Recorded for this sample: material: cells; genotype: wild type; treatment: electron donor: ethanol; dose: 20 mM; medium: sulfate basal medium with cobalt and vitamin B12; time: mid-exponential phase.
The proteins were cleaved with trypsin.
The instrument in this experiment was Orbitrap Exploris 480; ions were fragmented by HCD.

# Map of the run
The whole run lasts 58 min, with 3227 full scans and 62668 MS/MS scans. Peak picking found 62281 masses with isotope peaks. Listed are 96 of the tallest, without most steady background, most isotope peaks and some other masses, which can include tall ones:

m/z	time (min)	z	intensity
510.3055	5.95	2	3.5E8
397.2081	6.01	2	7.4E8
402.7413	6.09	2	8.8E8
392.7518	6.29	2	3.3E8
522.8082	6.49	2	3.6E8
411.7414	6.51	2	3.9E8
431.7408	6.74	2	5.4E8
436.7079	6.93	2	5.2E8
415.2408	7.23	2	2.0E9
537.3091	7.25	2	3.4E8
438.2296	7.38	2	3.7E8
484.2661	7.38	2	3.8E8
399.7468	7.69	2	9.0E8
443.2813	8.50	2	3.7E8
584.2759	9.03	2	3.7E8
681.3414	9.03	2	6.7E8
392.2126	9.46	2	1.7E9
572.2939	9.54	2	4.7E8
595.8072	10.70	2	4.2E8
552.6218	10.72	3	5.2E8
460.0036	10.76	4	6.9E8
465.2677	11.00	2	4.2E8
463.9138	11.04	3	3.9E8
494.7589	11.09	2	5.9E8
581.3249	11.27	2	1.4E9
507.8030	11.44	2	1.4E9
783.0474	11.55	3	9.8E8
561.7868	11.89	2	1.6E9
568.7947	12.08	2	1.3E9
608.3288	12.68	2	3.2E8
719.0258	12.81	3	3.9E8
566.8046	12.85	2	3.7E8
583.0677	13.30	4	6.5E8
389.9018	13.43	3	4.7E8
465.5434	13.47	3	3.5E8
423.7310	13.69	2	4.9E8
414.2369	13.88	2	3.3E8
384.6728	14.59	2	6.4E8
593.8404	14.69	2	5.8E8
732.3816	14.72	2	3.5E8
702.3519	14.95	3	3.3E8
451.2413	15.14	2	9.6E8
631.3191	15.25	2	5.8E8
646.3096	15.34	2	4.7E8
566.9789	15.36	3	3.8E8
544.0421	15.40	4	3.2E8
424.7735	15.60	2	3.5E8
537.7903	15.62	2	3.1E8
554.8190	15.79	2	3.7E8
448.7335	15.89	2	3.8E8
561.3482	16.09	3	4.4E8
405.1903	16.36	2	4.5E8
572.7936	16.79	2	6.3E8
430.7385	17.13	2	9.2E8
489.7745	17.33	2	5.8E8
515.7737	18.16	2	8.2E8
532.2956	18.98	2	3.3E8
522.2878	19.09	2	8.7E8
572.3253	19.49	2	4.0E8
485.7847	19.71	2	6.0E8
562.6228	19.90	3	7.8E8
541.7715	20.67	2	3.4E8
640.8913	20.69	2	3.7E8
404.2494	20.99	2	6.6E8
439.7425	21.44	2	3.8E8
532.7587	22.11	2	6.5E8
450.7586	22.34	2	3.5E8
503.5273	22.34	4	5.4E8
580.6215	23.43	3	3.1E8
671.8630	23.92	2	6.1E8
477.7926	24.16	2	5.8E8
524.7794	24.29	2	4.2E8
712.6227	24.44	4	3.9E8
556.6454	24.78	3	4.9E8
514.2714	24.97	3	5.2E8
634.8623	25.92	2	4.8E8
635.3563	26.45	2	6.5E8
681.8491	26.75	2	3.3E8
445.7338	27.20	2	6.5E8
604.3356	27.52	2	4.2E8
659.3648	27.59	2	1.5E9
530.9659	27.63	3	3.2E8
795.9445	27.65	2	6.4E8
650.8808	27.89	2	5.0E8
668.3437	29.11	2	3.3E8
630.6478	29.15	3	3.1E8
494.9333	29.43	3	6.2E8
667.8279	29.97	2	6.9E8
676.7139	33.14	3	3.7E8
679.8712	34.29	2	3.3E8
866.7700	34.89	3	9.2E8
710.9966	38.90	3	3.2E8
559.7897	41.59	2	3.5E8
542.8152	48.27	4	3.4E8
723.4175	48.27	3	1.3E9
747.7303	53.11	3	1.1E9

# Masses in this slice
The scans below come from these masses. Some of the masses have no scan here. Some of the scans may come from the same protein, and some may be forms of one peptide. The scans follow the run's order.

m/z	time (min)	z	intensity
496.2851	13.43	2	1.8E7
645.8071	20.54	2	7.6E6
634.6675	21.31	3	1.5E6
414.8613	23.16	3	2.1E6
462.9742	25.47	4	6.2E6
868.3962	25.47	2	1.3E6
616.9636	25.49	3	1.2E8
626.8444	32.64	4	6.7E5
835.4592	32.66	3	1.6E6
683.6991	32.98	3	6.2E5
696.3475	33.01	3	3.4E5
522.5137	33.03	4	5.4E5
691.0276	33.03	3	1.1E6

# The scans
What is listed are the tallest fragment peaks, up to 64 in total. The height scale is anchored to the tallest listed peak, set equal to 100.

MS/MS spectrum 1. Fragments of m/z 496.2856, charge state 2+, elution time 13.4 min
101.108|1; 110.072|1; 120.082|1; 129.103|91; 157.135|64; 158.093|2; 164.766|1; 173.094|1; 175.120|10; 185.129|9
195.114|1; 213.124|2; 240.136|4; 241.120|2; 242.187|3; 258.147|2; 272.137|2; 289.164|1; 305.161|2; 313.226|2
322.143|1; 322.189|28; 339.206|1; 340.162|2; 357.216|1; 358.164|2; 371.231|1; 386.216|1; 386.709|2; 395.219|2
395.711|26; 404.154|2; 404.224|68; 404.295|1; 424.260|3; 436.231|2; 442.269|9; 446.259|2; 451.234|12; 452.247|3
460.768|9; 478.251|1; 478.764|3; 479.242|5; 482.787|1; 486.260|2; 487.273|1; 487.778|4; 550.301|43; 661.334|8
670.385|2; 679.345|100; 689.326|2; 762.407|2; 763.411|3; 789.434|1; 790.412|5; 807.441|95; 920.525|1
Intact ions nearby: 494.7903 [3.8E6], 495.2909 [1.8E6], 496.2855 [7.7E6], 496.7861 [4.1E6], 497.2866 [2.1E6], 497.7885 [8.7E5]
Leading candidate: AIKEVEFR
Confidence in the match: very high, 99%
Competing matches: none
Source protein: Disulfide reductase (C3Y92_00565, A0A4P6HJ47, Solidesulfovibrio carbinolicus)
Ion assignments: 175.120 y_1+ | 322.189 y_2+ | 451.234 y_3+ | 550.301 y_4+ | 679.345 y_5+ | 807.441 y_6+ | 404.224 y_6++ | 920.525 y_7+ | 460.768 y_7++ | 185.129 b_2+ | 313.226 b_3+ | 442.269 b_4+ | 670.385 b_6+ | 158.093 y_1-NH3+ | 305.161 y_2-NH3+ | 661.334 y_5-H2O+ | 789.434 y_6-H2O+ | 790.412 y_6-NH3+ | 395.219 y_6-H2O++ | 395.711 y_6-NH3++ | 424.260 b_4-H2O+ | 213.124 b_4-NH3++ | 157.135 a_2+ | 240.136 int(KE-H2O) | 242.187 int(IK) | 258.147 int(KE) | 339.206 int(KEV-H2O) | 357.216 int(KEV) | 358.164 int(EVE) | 371.231 int(IKE) | 486.260 int(KEVE) | 101.108 immonium K | 120.082 immonium F

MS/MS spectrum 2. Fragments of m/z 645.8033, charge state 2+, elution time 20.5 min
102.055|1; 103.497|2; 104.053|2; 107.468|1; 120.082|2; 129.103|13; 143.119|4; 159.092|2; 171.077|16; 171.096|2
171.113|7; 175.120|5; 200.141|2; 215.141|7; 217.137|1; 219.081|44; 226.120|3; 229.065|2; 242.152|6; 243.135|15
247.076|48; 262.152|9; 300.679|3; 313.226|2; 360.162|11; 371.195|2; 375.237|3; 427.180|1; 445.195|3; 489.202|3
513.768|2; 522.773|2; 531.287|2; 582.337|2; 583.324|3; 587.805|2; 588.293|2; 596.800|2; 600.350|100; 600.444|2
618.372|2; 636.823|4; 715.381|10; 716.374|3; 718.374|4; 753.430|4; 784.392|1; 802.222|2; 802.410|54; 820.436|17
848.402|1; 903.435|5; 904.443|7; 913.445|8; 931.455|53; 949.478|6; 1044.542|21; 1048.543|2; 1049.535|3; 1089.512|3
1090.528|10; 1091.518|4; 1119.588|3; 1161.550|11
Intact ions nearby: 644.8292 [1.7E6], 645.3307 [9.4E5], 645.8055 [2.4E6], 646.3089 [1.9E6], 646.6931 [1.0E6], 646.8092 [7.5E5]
Leading candidate: DMLESDPQISR
Confidence in the match: high, 90%
Competing matches: none
Source protein: Disulfide reductase (C3Y92_00565, A0A4P6HJ47, Solidesulfovibrio carbinolicus)
Ion assignments: 175.120 y_1+ | 262.152 y_2+ | 375.237 y_3+ | 600.350 y_5+ | 300.679 y_5++ | 715.381 y_6+ | 802.410 y_7+ | 931.455 y_8+ | 1044.542 y_9+ | 522.773 y_9++ | 588.293 y_10++ | 247.076 b_2+ | 360.162 b_3+ | 489.202 b_4+ | 582.337 y_5-H2O+ | 583.324 y_5-NH3+ | 913.445 y_8-H2O+ | 513.768 y_9-H2O++ | 229.065 b_2-H2O+ | 219.081 a_2+ | 215.141 int(LE-CO) | 226.120 int(PQ) | 243.135 int(LE) | 445.195 int(LESD) | 102.055 immonium E | 104.053 immonium M
Further peaks fit a co-eluting peptide: VAAVEPLNGYTR/2 at m/z 645.35, with 171.113 b_2+ | 242.152 b_3+ | 820.436 y_7+ | 949.478 y_8+ | 1048.543 y_9+ | 1119.588 y_10+

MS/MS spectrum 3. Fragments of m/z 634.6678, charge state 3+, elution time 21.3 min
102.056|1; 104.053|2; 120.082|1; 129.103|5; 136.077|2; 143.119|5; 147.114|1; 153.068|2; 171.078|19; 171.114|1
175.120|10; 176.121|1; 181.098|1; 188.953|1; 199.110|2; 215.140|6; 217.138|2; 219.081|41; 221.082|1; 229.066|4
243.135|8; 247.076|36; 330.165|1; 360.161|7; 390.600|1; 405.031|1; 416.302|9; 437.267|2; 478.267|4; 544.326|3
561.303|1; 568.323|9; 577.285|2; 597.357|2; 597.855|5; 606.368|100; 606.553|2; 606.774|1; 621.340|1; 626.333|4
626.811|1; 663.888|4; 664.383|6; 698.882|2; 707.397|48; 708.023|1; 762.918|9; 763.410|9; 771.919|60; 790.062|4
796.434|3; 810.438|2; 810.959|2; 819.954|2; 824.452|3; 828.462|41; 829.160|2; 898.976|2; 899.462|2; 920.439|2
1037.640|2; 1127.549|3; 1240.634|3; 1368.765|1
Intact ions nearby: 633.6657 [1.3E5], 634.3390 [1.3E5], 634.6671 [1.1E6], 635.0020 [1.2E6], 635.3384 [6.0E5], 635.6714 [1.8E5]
Relative to scan 2, this peptide measures about 611.39 Da heavier. The peaks in common include that scan's b_2+, b_3+ and y_1+. Shifted by that mass, divided by the ion's charge: scan 2's y_5++ to 606.368 (y_10++ here), y_9++ to 828.462 (y_14++ here).
Leading candidate: DMLESDPQISRVDIKR
Confidence in the match: very high, 99%
Competing matches: none
Source protein: Disulfide reductase (C3Y92_00565, A0A4P6HJ47, Solidesulfovibrio carbinolicus)
Ion assignments: 175.120 y_1+ | 416.302 y_3+ | 437.267 y_7++ | 606.368 y_10++ | 663.888 y_11++ | 707.397 y_12++ | 771.919 y_13++ | 828.462 y_14++ | 247.076 b_2+ | 360.161 b_3+ | 597.357 y_10-H2O++ | 597.855 y_10-NH3++ | 698.882 y_12-NH3++ | 762.918 y_13-H2O++ | 763.410 y_13-NH3++ | 819.954 y_14-NH3++ | 229.066 b_2-H2O+ | 219.081 a_2+ | 215.140 int(LE-CO) | 243.135 int(LE) | 330.165 int(LES) | 102.056 immonium E | 104.053 immonium M | 176.121 y_1+ 13C

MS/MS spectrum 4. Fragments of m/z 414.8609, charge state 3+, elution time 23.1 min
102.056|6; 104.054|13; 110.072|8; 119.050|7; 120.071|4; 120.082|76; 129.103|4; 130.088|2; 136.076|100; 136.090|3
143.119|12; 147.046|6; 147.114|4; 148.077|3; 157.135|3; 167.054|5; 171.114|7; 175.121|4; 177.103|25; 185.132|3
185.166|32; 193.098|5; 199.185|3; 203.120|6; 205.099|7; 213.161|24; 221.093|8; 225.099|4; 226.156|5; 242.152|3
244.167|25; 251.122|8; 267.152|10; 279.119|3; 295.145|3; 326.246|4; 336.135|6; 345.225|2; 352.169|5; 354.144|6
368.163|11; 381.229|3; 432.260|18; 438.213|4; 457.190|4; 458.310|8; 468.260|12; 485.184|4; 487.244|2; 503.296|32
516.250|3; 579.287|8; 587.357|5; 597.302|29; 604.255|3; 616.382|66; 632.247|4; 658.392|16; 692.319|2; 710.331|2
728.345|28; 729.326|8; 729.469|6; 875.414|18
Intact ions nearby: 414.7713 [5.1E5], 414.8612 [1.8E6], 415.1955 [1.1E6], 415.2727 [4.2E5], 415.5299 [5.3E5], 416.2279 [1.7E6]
Leading candidate: YGFFMESHPK
Confidence in the match: very high, 99%
Competing matches: none
Source protein: Disulfide reductase (C3Y92_00565, A0A4P6HJ47, Solidesulfovibrio carbinolicus)
Ion assignments: 147.114 y_1+ | 244.167 y_2+ | 381.229 y_3+ | 468.260 y_4+ | 597.302 y_5+ | 728.345 y_6+ | 875.414 y_7+ | 438.213 y_7++ | 221.093 b_2+ | 368.163 b_3+ | 129.103 y_1-H2O+ | 130.088 y_1-NH3+ | 226.156 y_2-H2O+ | 579.287 y_5-H2O+ | 710.331 y_6-H2O+ | 193.098 a_2+ | 177.103 int(GF-CO) | 205.099 int(GF) | 225.099 int(SH) | 251.122 int(FM-CO) | 267.152 int(FF-CO) | 279.119 int(FM) | 295.145 int(FF) | 336.135 int(ESH-H2O) | 352.169 int(GFF) | 354.144 int(ESH) | 485.184 int(MESH) | 102.056 immonium E | 104.054 immonium M | 110.072 immonium H | 120.082 immonium F | 136.076 immonium Y
Further peaks fit a co-eluting peptide: VLLAGLSR/2 at m/z 414.77, with 175.121 y_1+ | 213.161 b_2+ | 326.246 b_3+ | 432.260 y_4+ | 503.296 y_5+ | 616.382 y_6+ | 729.469 y_7+

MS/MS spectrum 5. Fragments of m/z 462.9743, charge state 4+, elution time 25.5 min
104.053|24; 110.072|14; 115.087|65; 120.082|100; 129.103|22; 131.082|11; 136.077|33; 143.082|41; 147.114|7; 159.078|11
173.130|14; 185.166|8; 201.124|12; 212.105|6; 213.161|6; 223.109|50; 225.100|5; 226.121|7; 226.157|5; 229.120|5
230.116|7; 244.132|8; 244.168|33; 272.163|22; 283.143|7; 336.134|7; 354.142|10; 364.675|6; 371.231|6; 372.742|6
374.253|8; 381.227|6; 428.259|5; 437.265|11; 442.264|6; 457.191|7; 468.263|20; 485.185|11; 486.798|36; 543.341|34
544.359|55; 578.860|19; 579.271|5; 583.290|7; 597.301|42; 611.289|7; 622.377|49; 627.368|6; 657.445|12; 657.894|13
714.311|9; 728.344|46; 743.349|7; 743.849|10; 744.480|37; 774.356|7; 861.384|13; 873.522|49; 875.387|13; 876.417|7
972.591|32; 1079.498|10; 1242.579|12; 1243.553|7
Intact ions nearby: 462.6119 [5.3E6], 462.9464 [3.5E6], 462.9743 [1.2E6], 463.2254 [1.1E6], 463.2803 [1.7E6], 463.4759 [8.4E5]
Compared with scan 4, this peptide measures about 606.31 Da heavier. Shared peaks include scan 4's y_1+, y_2+, y_3+, y_4+, y_5+ and y_6+.
Leading candidate: ISYDKYGFFMESHPK
Confidence in the match: very high, 99%
Competing matches: none
Source protein: Disulfide reductase (C3Y92_00565, A0A4P6HJ47, Solidesulfovibrio carbinolicus)
Ion assignments: 147.114 y_1+ | 244.168 y_2+ | 381.227 y_3+ | 468.263 y_4+ | 597.301 y_5+ | 728.344 y_6+ | 364.675 y_6++ | 1079.498 y_9+ | 1242.579 y_10+ | 743.349 y_12++ | 579.271 y_14+++ | 201.124 b_2+ | 129.103 y_1-H2O+ | 226.157 y_2-H2O+ | 226.121 y_4-NH3++ | 173.130 a_2+ | 336.134 int(ESH-H2O) | 354.142 int(ESH) | 485.185 int(MESH) | 104.053 immonium M | 110.072 immonium H | 120.082 immonium F | 136.077 immonium Y | 743.849 y_12++ 13C
Further peaks fit a co-eluting peptide: AASAIVESLGLARK/3 at m/z 462.61, with 143.082 b_2+ | 230.116 b_3+ | 374.253 y_3+ | 544.359 y_5+ | 657.445 y_6+ | 744.480 y_7+ | 873.522 y_8+ | 972.591 y_9+

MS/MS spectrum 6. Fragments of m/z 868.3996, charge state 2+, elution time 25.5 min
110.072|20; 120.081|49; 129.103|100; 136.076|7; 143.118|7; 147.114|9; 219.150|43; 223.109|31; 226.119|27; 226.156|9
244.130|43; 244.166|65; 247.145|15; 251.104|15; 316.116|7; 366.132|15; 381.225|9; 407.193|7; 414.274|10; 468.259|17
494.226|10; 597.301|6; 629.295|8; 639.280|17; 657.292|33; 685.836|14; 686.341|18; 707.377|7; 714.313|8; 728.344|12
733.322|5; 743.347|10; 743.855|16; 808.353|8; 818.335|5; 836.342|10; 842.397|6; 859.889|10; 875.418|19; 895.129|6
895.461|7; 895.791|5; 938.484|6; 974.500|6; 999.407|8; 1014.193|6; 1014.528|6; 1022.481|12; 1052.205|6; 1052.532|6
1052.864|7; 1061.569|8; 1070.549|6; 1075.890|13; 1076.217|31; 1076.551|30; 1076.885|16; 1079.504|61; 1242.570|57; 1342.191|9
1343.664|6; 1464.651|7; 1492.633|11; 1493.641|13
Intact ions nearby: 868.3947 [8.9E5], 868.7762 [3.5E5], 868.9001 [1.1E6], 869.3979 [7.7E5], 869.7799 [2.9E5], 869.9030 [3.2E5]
Relative to scan 5, this peptide measures about 113.08 Da lighter. The two peak together, so the shorter may have broken off the longer in the ion source. Shared peaks include that scan's y_2+, y_3+, y_4+, y_5+, y_6+, y_9+, y_10+ and y_12++.
Leading candidate: SYDKYGFFMESHPK
Confidence in the match: very high, 99%
Competing matches: none
Source protein: Disulfide reductase (C3Y92_00565, A0A4P6HJ47, Solidesulfovibrio carbinolicus)
Ion assignments: 147.114 y_1+ | 244.166 y_2+ | 381.225 y_3+ | 468.259 y_4+ | 597.301 y_5+ | 728.344 y_6+ | 875.418 y_7+ | 1022.481 y_8+ | 1079.504 y_9+ | 1242.570 y_10+ | 685.836 y_11++ | 743.347 y_12++ | 251.104 b_2+ | 366.132 b_3+ | 494.226 b_4+ | 657.292 b_5+ | 714.313 b_6+ | 1492.633 b_12+ | 129.103 y_1-H2O+ | 226.156 y_2-H2O+ | 639.280 b_5-H2O+ | 223.109 a_2+ | 629.295 a_5+ | 859.889 prec-NH3++ | 244.130 int(DK) | 407.193 int(YDK) | 110.072 immonium H | 120.081 immonium F | 136.076 immonium Y | 686.341 y_11++ 13C | 743.855 y_12++ 13C | 1493.641 b_12+ 13C

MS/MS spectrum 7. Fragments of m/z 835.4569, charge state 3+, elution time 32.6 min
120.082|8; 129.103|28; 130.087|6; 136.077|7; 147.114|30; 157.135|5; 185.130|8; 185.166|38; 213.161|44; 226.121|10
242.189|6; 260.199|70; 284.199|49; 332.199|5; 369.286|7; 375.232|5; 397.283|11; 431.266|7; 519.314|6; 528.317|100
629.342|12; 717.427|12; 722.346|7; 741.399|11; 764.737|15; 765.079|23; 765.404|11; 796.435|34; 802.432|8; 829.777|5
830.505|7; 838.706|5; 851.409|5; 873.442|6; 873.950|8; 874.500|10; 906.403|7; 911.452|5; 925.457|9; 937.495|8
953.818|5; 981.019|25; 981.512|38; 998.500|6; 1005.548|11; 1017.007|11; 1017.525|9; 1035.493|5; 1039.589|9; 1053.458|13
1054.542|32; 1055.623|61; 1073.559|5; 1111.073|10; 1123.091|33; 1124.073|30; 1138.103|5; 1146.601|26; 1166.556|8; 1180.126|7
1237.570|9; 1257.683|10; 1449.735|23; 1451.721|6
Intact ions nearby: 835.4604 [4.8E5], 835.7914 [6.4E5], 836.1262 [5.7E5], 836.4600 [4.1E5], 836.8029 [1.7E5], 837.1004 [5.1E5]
Leading candidate: VLALFSKDMLESDPQISRVDIK
Confidence in the match: very high, 99%
Competing matches: none
Source protein: Disulfide reductase (C3Y92_00565, A0A4P6HJ47, Solidesulfovibrio carbinolicus)
Ion assignments: 147.114 y_1+ | 260.199 y_2+ | 717.427 y_6+ | 830.505 y_7+ | 1055.623 y_9+ | 528.317 y_9++ | 1257.683 y_11+ | 629.342 y_11++ | 873.442 y_15++ | 937.495 y_16++ | 981.019 y_17++ | 1054.542 y_18++ | 1111.073 y_19++ | 1146.601 y_20++ | 764.737 y_20+++ | 802.432 y_21+++ | 213.161 b_2+ | 284.199 b_3+ | 397.283 b_4+ | 874.500 b_8+ | 1005.548 b_9+ | 1449.735 b_13+ | 1123.091 b_20++ | 129.103 y_1-H2O+ | 130.087 y_1-NH3+ | 242.189 y_2-H2O+ | 519.314 y_9-H2O++ | 741.399 y_13-H2O++ | 1138.103 y_20-NH3++ | 185.166 a_2+ | 369.286 a_4+ | 829.777 prec-NH3+++ | 157.135 int(LA-CO) | 185.130 int(LA) | 226.121 int(PQ) | 332.199 int(ALF) | 120.082 immonium F | 873.950 y_15++ 13C | 981.512 y_17++ 13C

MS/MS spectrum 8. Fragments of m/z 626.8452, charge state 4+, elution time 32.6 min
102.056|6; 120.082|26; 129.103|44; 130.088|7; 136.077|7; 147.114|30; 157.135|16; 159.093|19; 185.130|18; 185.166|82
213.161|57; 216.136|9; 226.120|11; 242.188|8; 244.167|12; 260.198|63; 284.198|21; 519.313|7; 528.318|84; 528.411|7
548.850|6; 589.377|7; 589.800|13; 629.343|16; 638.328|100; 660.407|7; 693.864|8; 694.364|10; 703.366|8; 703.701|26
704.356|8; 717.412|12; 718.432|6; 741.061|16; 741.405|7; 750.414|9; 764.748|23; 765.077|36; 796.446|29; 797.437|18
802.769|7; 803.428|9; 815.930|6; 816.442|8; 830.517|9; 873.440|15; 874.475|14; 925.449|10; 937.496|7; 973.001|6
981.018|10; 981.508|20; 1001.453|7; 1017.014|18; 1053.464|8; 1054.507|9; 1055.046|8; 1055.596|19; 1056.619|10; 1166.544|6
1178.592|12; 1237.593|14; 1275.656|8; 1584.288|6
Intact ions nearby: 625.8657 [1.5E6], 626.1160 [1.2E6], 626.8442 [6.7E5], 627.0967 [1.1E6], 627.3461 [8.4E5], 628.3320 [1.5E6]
The same neutral mass as scan 7, at another charge and at about the same time. Shared peaks include that scan's y_2+, y_7+, y_9++, y_11++, y_15++, y_16++, y_17++ and y_20+++.
Leading candidate: VLALFSKDMLESDPQISRVDIK
Confidence in the match: very high, 99%
Competing matches: none
Source protein: Disulfide reductase (C3Y92_00565, A0A4P6HJ47, Solidesulfovibrio carbinolicus)
Ion assignments: 147.114 y_1+ | 260.198 y_2+ | 830.517 y_7+ | 528.318 y_9++ | 629.343 y_11++ | 693.864 y_12++ | 750.414 y_13++ | 815.930 y_14++ | 873.440 y_15++ | 937.496 y_16++ | 981.018 y_17++ | 703.366 y_18+++ | 741.061 y_19+++ | 764.748 y_20+++ | 213.161 b_2+ | 284.198 b_3+ | 129.103 y_1-H2O+ | 130.088 y_1-NH3+ | 242.188 y_2-H2O+ | 519.313 y_9-H2O++ | 741.405 y_13-H2O++ | 185.166 a_2+ | 157.135 int(LA-CO) | 185.130 int(LA) | 216.136 int(SK) | 226.120 int(PQ) | 102.056 immonium E | 120.082 immonium F | 694.364 y_12++ 13C | 765.077 y_20+++ 13C

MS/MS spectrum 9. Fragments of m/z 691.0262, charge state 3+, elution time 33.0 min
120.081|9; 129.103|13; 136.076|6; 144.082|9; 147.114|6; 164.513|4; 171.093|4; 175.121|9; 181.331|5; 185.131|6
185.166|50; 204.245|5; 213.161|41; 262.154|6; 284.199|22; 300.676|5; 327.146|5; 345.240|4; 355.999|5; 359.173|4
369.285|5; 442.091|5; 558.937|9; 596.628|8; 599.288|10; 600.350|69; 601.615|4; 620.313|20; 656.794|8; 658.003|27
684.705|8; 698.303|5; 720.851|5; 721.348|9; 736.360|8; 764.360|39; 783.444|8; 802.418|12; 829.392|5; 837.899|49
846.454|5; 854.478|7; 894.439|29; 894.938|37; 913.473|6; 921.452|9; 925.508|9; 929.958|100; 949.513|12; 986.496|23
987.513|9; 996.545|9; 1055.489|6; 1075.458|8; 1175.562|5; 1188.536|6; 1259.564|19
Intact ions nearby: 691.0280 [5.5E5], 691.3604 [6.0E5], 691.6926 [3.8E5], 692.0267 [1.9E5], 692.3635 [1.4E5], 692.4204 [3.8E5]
Against scan 7, the neutral mass is about 433.29 Da lighter. The peaks in common include scan 7's b_2+ and b_3+. Shifted by that mass, divided by the ion's charge: scan 7's y_15++ to 656.794 (y_11++ here), y_16++ to 720.851 (y_12++ here), y_17++ to 764.360 (y_13++ here), y_18++ to 837.899 (y_14++ here), y_19++ to 894.439 (y_15++ here).
Leading candidate: VLALFSKDMLESDPQISR + a sodium ion in place of a proton (+21.982 Da) (site open)
Confidence in the match: high, 90%
Competing matches: none
Source protein: Disulfide reductase (C3Y92_00565, A0A4P6HJ47, Solidesulfovibrio carbinolicus)
Ion assignments: 175.121 y_1+ | 262.154 y_2+ | 600.350 y_5+ | 300.676 y_5++ | 802.418 y_7+ | 599.288 y_10++ | 656.794 y_11++ | 720.851 y_12++ | 764.360 y_13++ | 837.899 y_14++ | 894.439 y_15++ | 596.628 y_15+++ | 929.958 y_16++ | 620.313 y_16+++ | 986.496 y_17++ | 658.003 y_17+++ | 213.161 b_2+ | 284.199 b_3+ | 736.360 b_13++ | 829.392 y_14-NH3++ | 921.452 y_16-NH3++ | 185.166 a_2+ | 185.131 int(LA) | 120.081 immonium F | 721.348 y_12++ 13C | 894.938 y_15++ 13C

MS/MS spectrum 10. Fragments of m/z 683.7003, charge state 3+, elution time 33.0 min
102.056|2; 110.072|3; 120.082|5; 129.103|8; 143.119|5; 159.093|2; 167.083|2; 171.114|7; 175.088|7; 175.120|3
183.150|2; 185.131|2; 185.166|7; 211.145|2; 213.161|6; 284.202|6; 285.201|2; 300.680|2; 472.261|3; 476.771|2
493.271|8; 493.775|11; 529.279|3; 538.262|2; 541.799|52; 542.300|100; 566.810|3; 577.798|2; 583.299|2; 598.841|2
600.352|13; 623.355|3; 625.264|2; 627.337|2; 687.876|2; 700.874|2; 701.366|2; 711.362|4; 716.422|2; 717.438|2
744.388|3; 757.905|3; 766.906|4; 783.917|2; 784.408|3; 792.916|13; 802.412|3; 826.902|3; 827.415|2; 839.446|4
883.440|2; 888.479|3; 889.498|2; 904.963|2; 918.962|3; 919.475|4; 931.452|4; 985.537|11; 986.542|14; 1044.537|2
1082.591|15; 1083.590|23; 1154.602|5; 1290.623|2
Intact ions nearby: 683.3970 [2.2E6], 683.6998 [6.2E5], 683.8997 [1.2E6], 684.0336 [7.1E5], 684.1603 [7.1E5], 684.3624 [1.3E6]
Compared with scan 9, the neutral mass is about 21.98 Da lighter. Shared peaks include that scan's b_2+, b_3+, y_1+, y_5+, y_5++ and y_7+. Moved by the same mass, divided by the ion's charge: scan 9's y_14++ to 826.902, y_15++ to 883.440, y_16++ to 918.962.
Leading candidate: VLALFSKDMLESDPQISR
Confidence in the match: very high, 99%
Competing matches: none
Source protein: Disulfide reductase (C3Y92_00565, A0A4P6HJ47, Solidesulfovibrio carbinolicus)
Ion assignments: 175.120 y_1+ | 600.352 y_5+ | 300.680 y_5++ | 802.412 y_7+ | 931.452 y_8+ | 1044.537 y_9+ | 1290.623 y_11+ | 826.902 y_14++ | 883.440 y_15++ | 918.962 y_16++ | 213.161 b_2+ | 284.202 b_3+ | 784.408 y_7-H2O+ | 185.166 a_2+ | 102.056 immonium E | 120.082 immonium F

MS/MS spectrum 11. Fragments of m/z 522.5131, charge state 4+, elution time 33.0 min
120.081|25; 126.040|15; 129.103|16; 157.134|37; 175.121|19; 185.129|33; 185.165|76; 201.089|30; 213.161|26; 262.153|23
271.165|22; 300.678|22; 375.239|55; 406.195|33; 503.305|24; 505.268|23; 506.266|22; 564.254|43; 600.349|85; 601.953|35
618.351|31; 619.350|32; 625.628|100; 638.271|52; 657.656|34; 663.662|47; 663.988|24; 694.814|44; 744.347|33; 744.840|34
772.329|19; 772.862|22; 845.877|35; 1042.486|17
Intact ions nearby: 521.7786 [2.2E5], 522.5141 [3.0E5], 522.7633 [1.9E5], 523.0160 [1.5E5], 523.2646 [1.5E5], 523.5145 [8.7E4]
Leading candidate: VLALFSKDMLESDPQISR and a calcium ion in place of two protons (+37.947 Da), position not fixed by the fragments
Confidence in the match: low, 40%
Competing matches: something else [low, 60%]
Source protein: Disulfide reductase (C3Y92_00565, A0A4P6HJ47, Solidesulfovibrio carbinolicus), if the peptide is right
Ion assignments: 175.121 y_1+ | 262.153 y_2+ | 375.239 y_3+ | 503.305 y_4+ | 600.349 y_5+ | 300.678 y_5++ | 845.877 y_14++ | 564.254 y_14+++ | 601.953 y_15+++ | 625.628 y_16+++ | 213.161 b_2+ | 744.347 b_13++ | 185.165 a_2+ | 157.134 int(LA-CO) | 185.129 int(LA) | 120.081 immonium F

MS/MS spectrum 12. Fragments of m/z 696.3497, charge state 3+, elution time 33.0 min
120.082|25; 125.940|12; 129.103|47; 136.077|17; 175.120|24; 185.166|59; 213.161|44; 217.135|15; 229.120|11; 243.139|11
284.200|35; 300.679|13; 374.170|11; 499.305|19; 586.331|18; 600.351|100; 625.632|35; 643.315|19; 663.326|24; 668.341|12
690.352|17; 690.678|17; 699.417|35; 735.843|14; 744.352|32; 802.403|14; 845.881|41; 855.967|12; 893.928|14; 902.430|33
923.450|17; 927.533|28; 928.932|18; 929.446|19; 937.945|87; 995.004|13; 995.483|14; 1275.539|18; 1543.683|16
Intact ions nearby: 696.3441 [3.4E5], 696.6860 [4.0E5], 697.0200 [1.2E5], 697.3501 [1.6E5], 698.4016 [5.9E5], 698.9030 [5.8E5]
Leading candidate: VLALFSKDMLESDPQISR, carrying a calcium ion in place of two protons (+37.947 Da) at an undetermined site
Confidence in the match: low, 40%
Competing matches: something else [low, 60%]
Source protein: Disulfide reductase (C3Y92_00565, A0A4P6HJ47, Solidesulfovibrio carbinolicus), if the peptide is right
Ion assignments: 175.120 y_1+ | 600.351 y_5+ | 300.679 y_5++ | 802.403 y_7+ | 1543.683 y_13+ | 845.881 y_14++ | 902.430 y_15++ | 937.945 y_16++ | 625.632 y_16+++ | 663.326 y_17+++ | 213.161 b_2+ | 284.200 b_3+ | 643.315 b_11++ | 744.352 b_13++ | 928.932 y_16-H2O++ | 735.843 b_13-NH3++ | 185.166 a_2+ | 690.352 prec-H2O+++ | 690.678 prec-NH3+++ | 120.082 immonium F

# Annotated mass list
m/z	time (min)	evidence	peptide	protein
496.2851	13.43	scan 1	AIKEVEFR	Disulfide reductase (A0A4P6HJ47)
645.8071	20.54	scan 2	DMLESDPQISR	Disulfide reductase (A0A4P6HJ47)
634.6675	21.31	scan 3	DMLESDPQISRVDIKR	Disulfide reductase (A0A4P6HJ47)
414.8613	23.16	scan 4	YGFFMESHPK	Disulfide reductase (A0A4P6HJ47)
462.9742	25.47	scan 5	ISYDKYGFFMESHPK	Disulfide reductase (A0A4P6HJ47)
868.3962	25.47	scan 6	SYDKYGFFMESHPK	Disulfide reductase (A0A4P6HJ47)
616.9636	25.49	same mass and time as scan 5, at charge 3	ISYDKYGFFMESHPK	Disulfide reductase (A0A4P6HJ47)
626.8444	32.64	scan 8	VLALFSKDMLESDPQISRVDIK	Disulfide reductase (A0A4P6HJ47)
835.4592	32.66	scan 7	VLALFSKDMLESDPQISRVDIK	Disulfide reductase (A0A4P6HJ47)
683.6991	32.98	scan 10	VLALFSKDMLESDPQISR	Disulfide reductase (A0A4P6HJ47)
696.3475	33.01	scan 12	VLALFSKDMLESDPQISR plus a calcium ion in place of two protons (+37.947 Da), site not determined (only a guess)	Disulfide reductase (A0A4P6HJ47), if the peptide is right
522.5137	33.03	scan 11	VLALFSKDMLESDPQISR, carrying a calcium ion in place of two protons (+37.947 Da) at an undetermined site (only a guess)	Disulfide reductase (A0A4P6HJ47), if the peptide is right
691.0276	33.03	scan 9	VLALFSKDMLESDPQISR + a sodium ion in place of a proton (+21.982 Da) (site open)	Disulfide reductase (A0A4P6HJ47)

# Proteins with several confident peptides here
- Scans 1, 2, 3, 4, 5, 6, 7, 8, 9 and 10: 8 peptides of Disulfide reductase (C3Y92_00565, A0A4P6HJ47, Solidesulfovibrio carbinolicus). These scans cover residues 510-524, 561-583 and 598-605 of its 652 residues. Scans 11 and 12 may belong here too.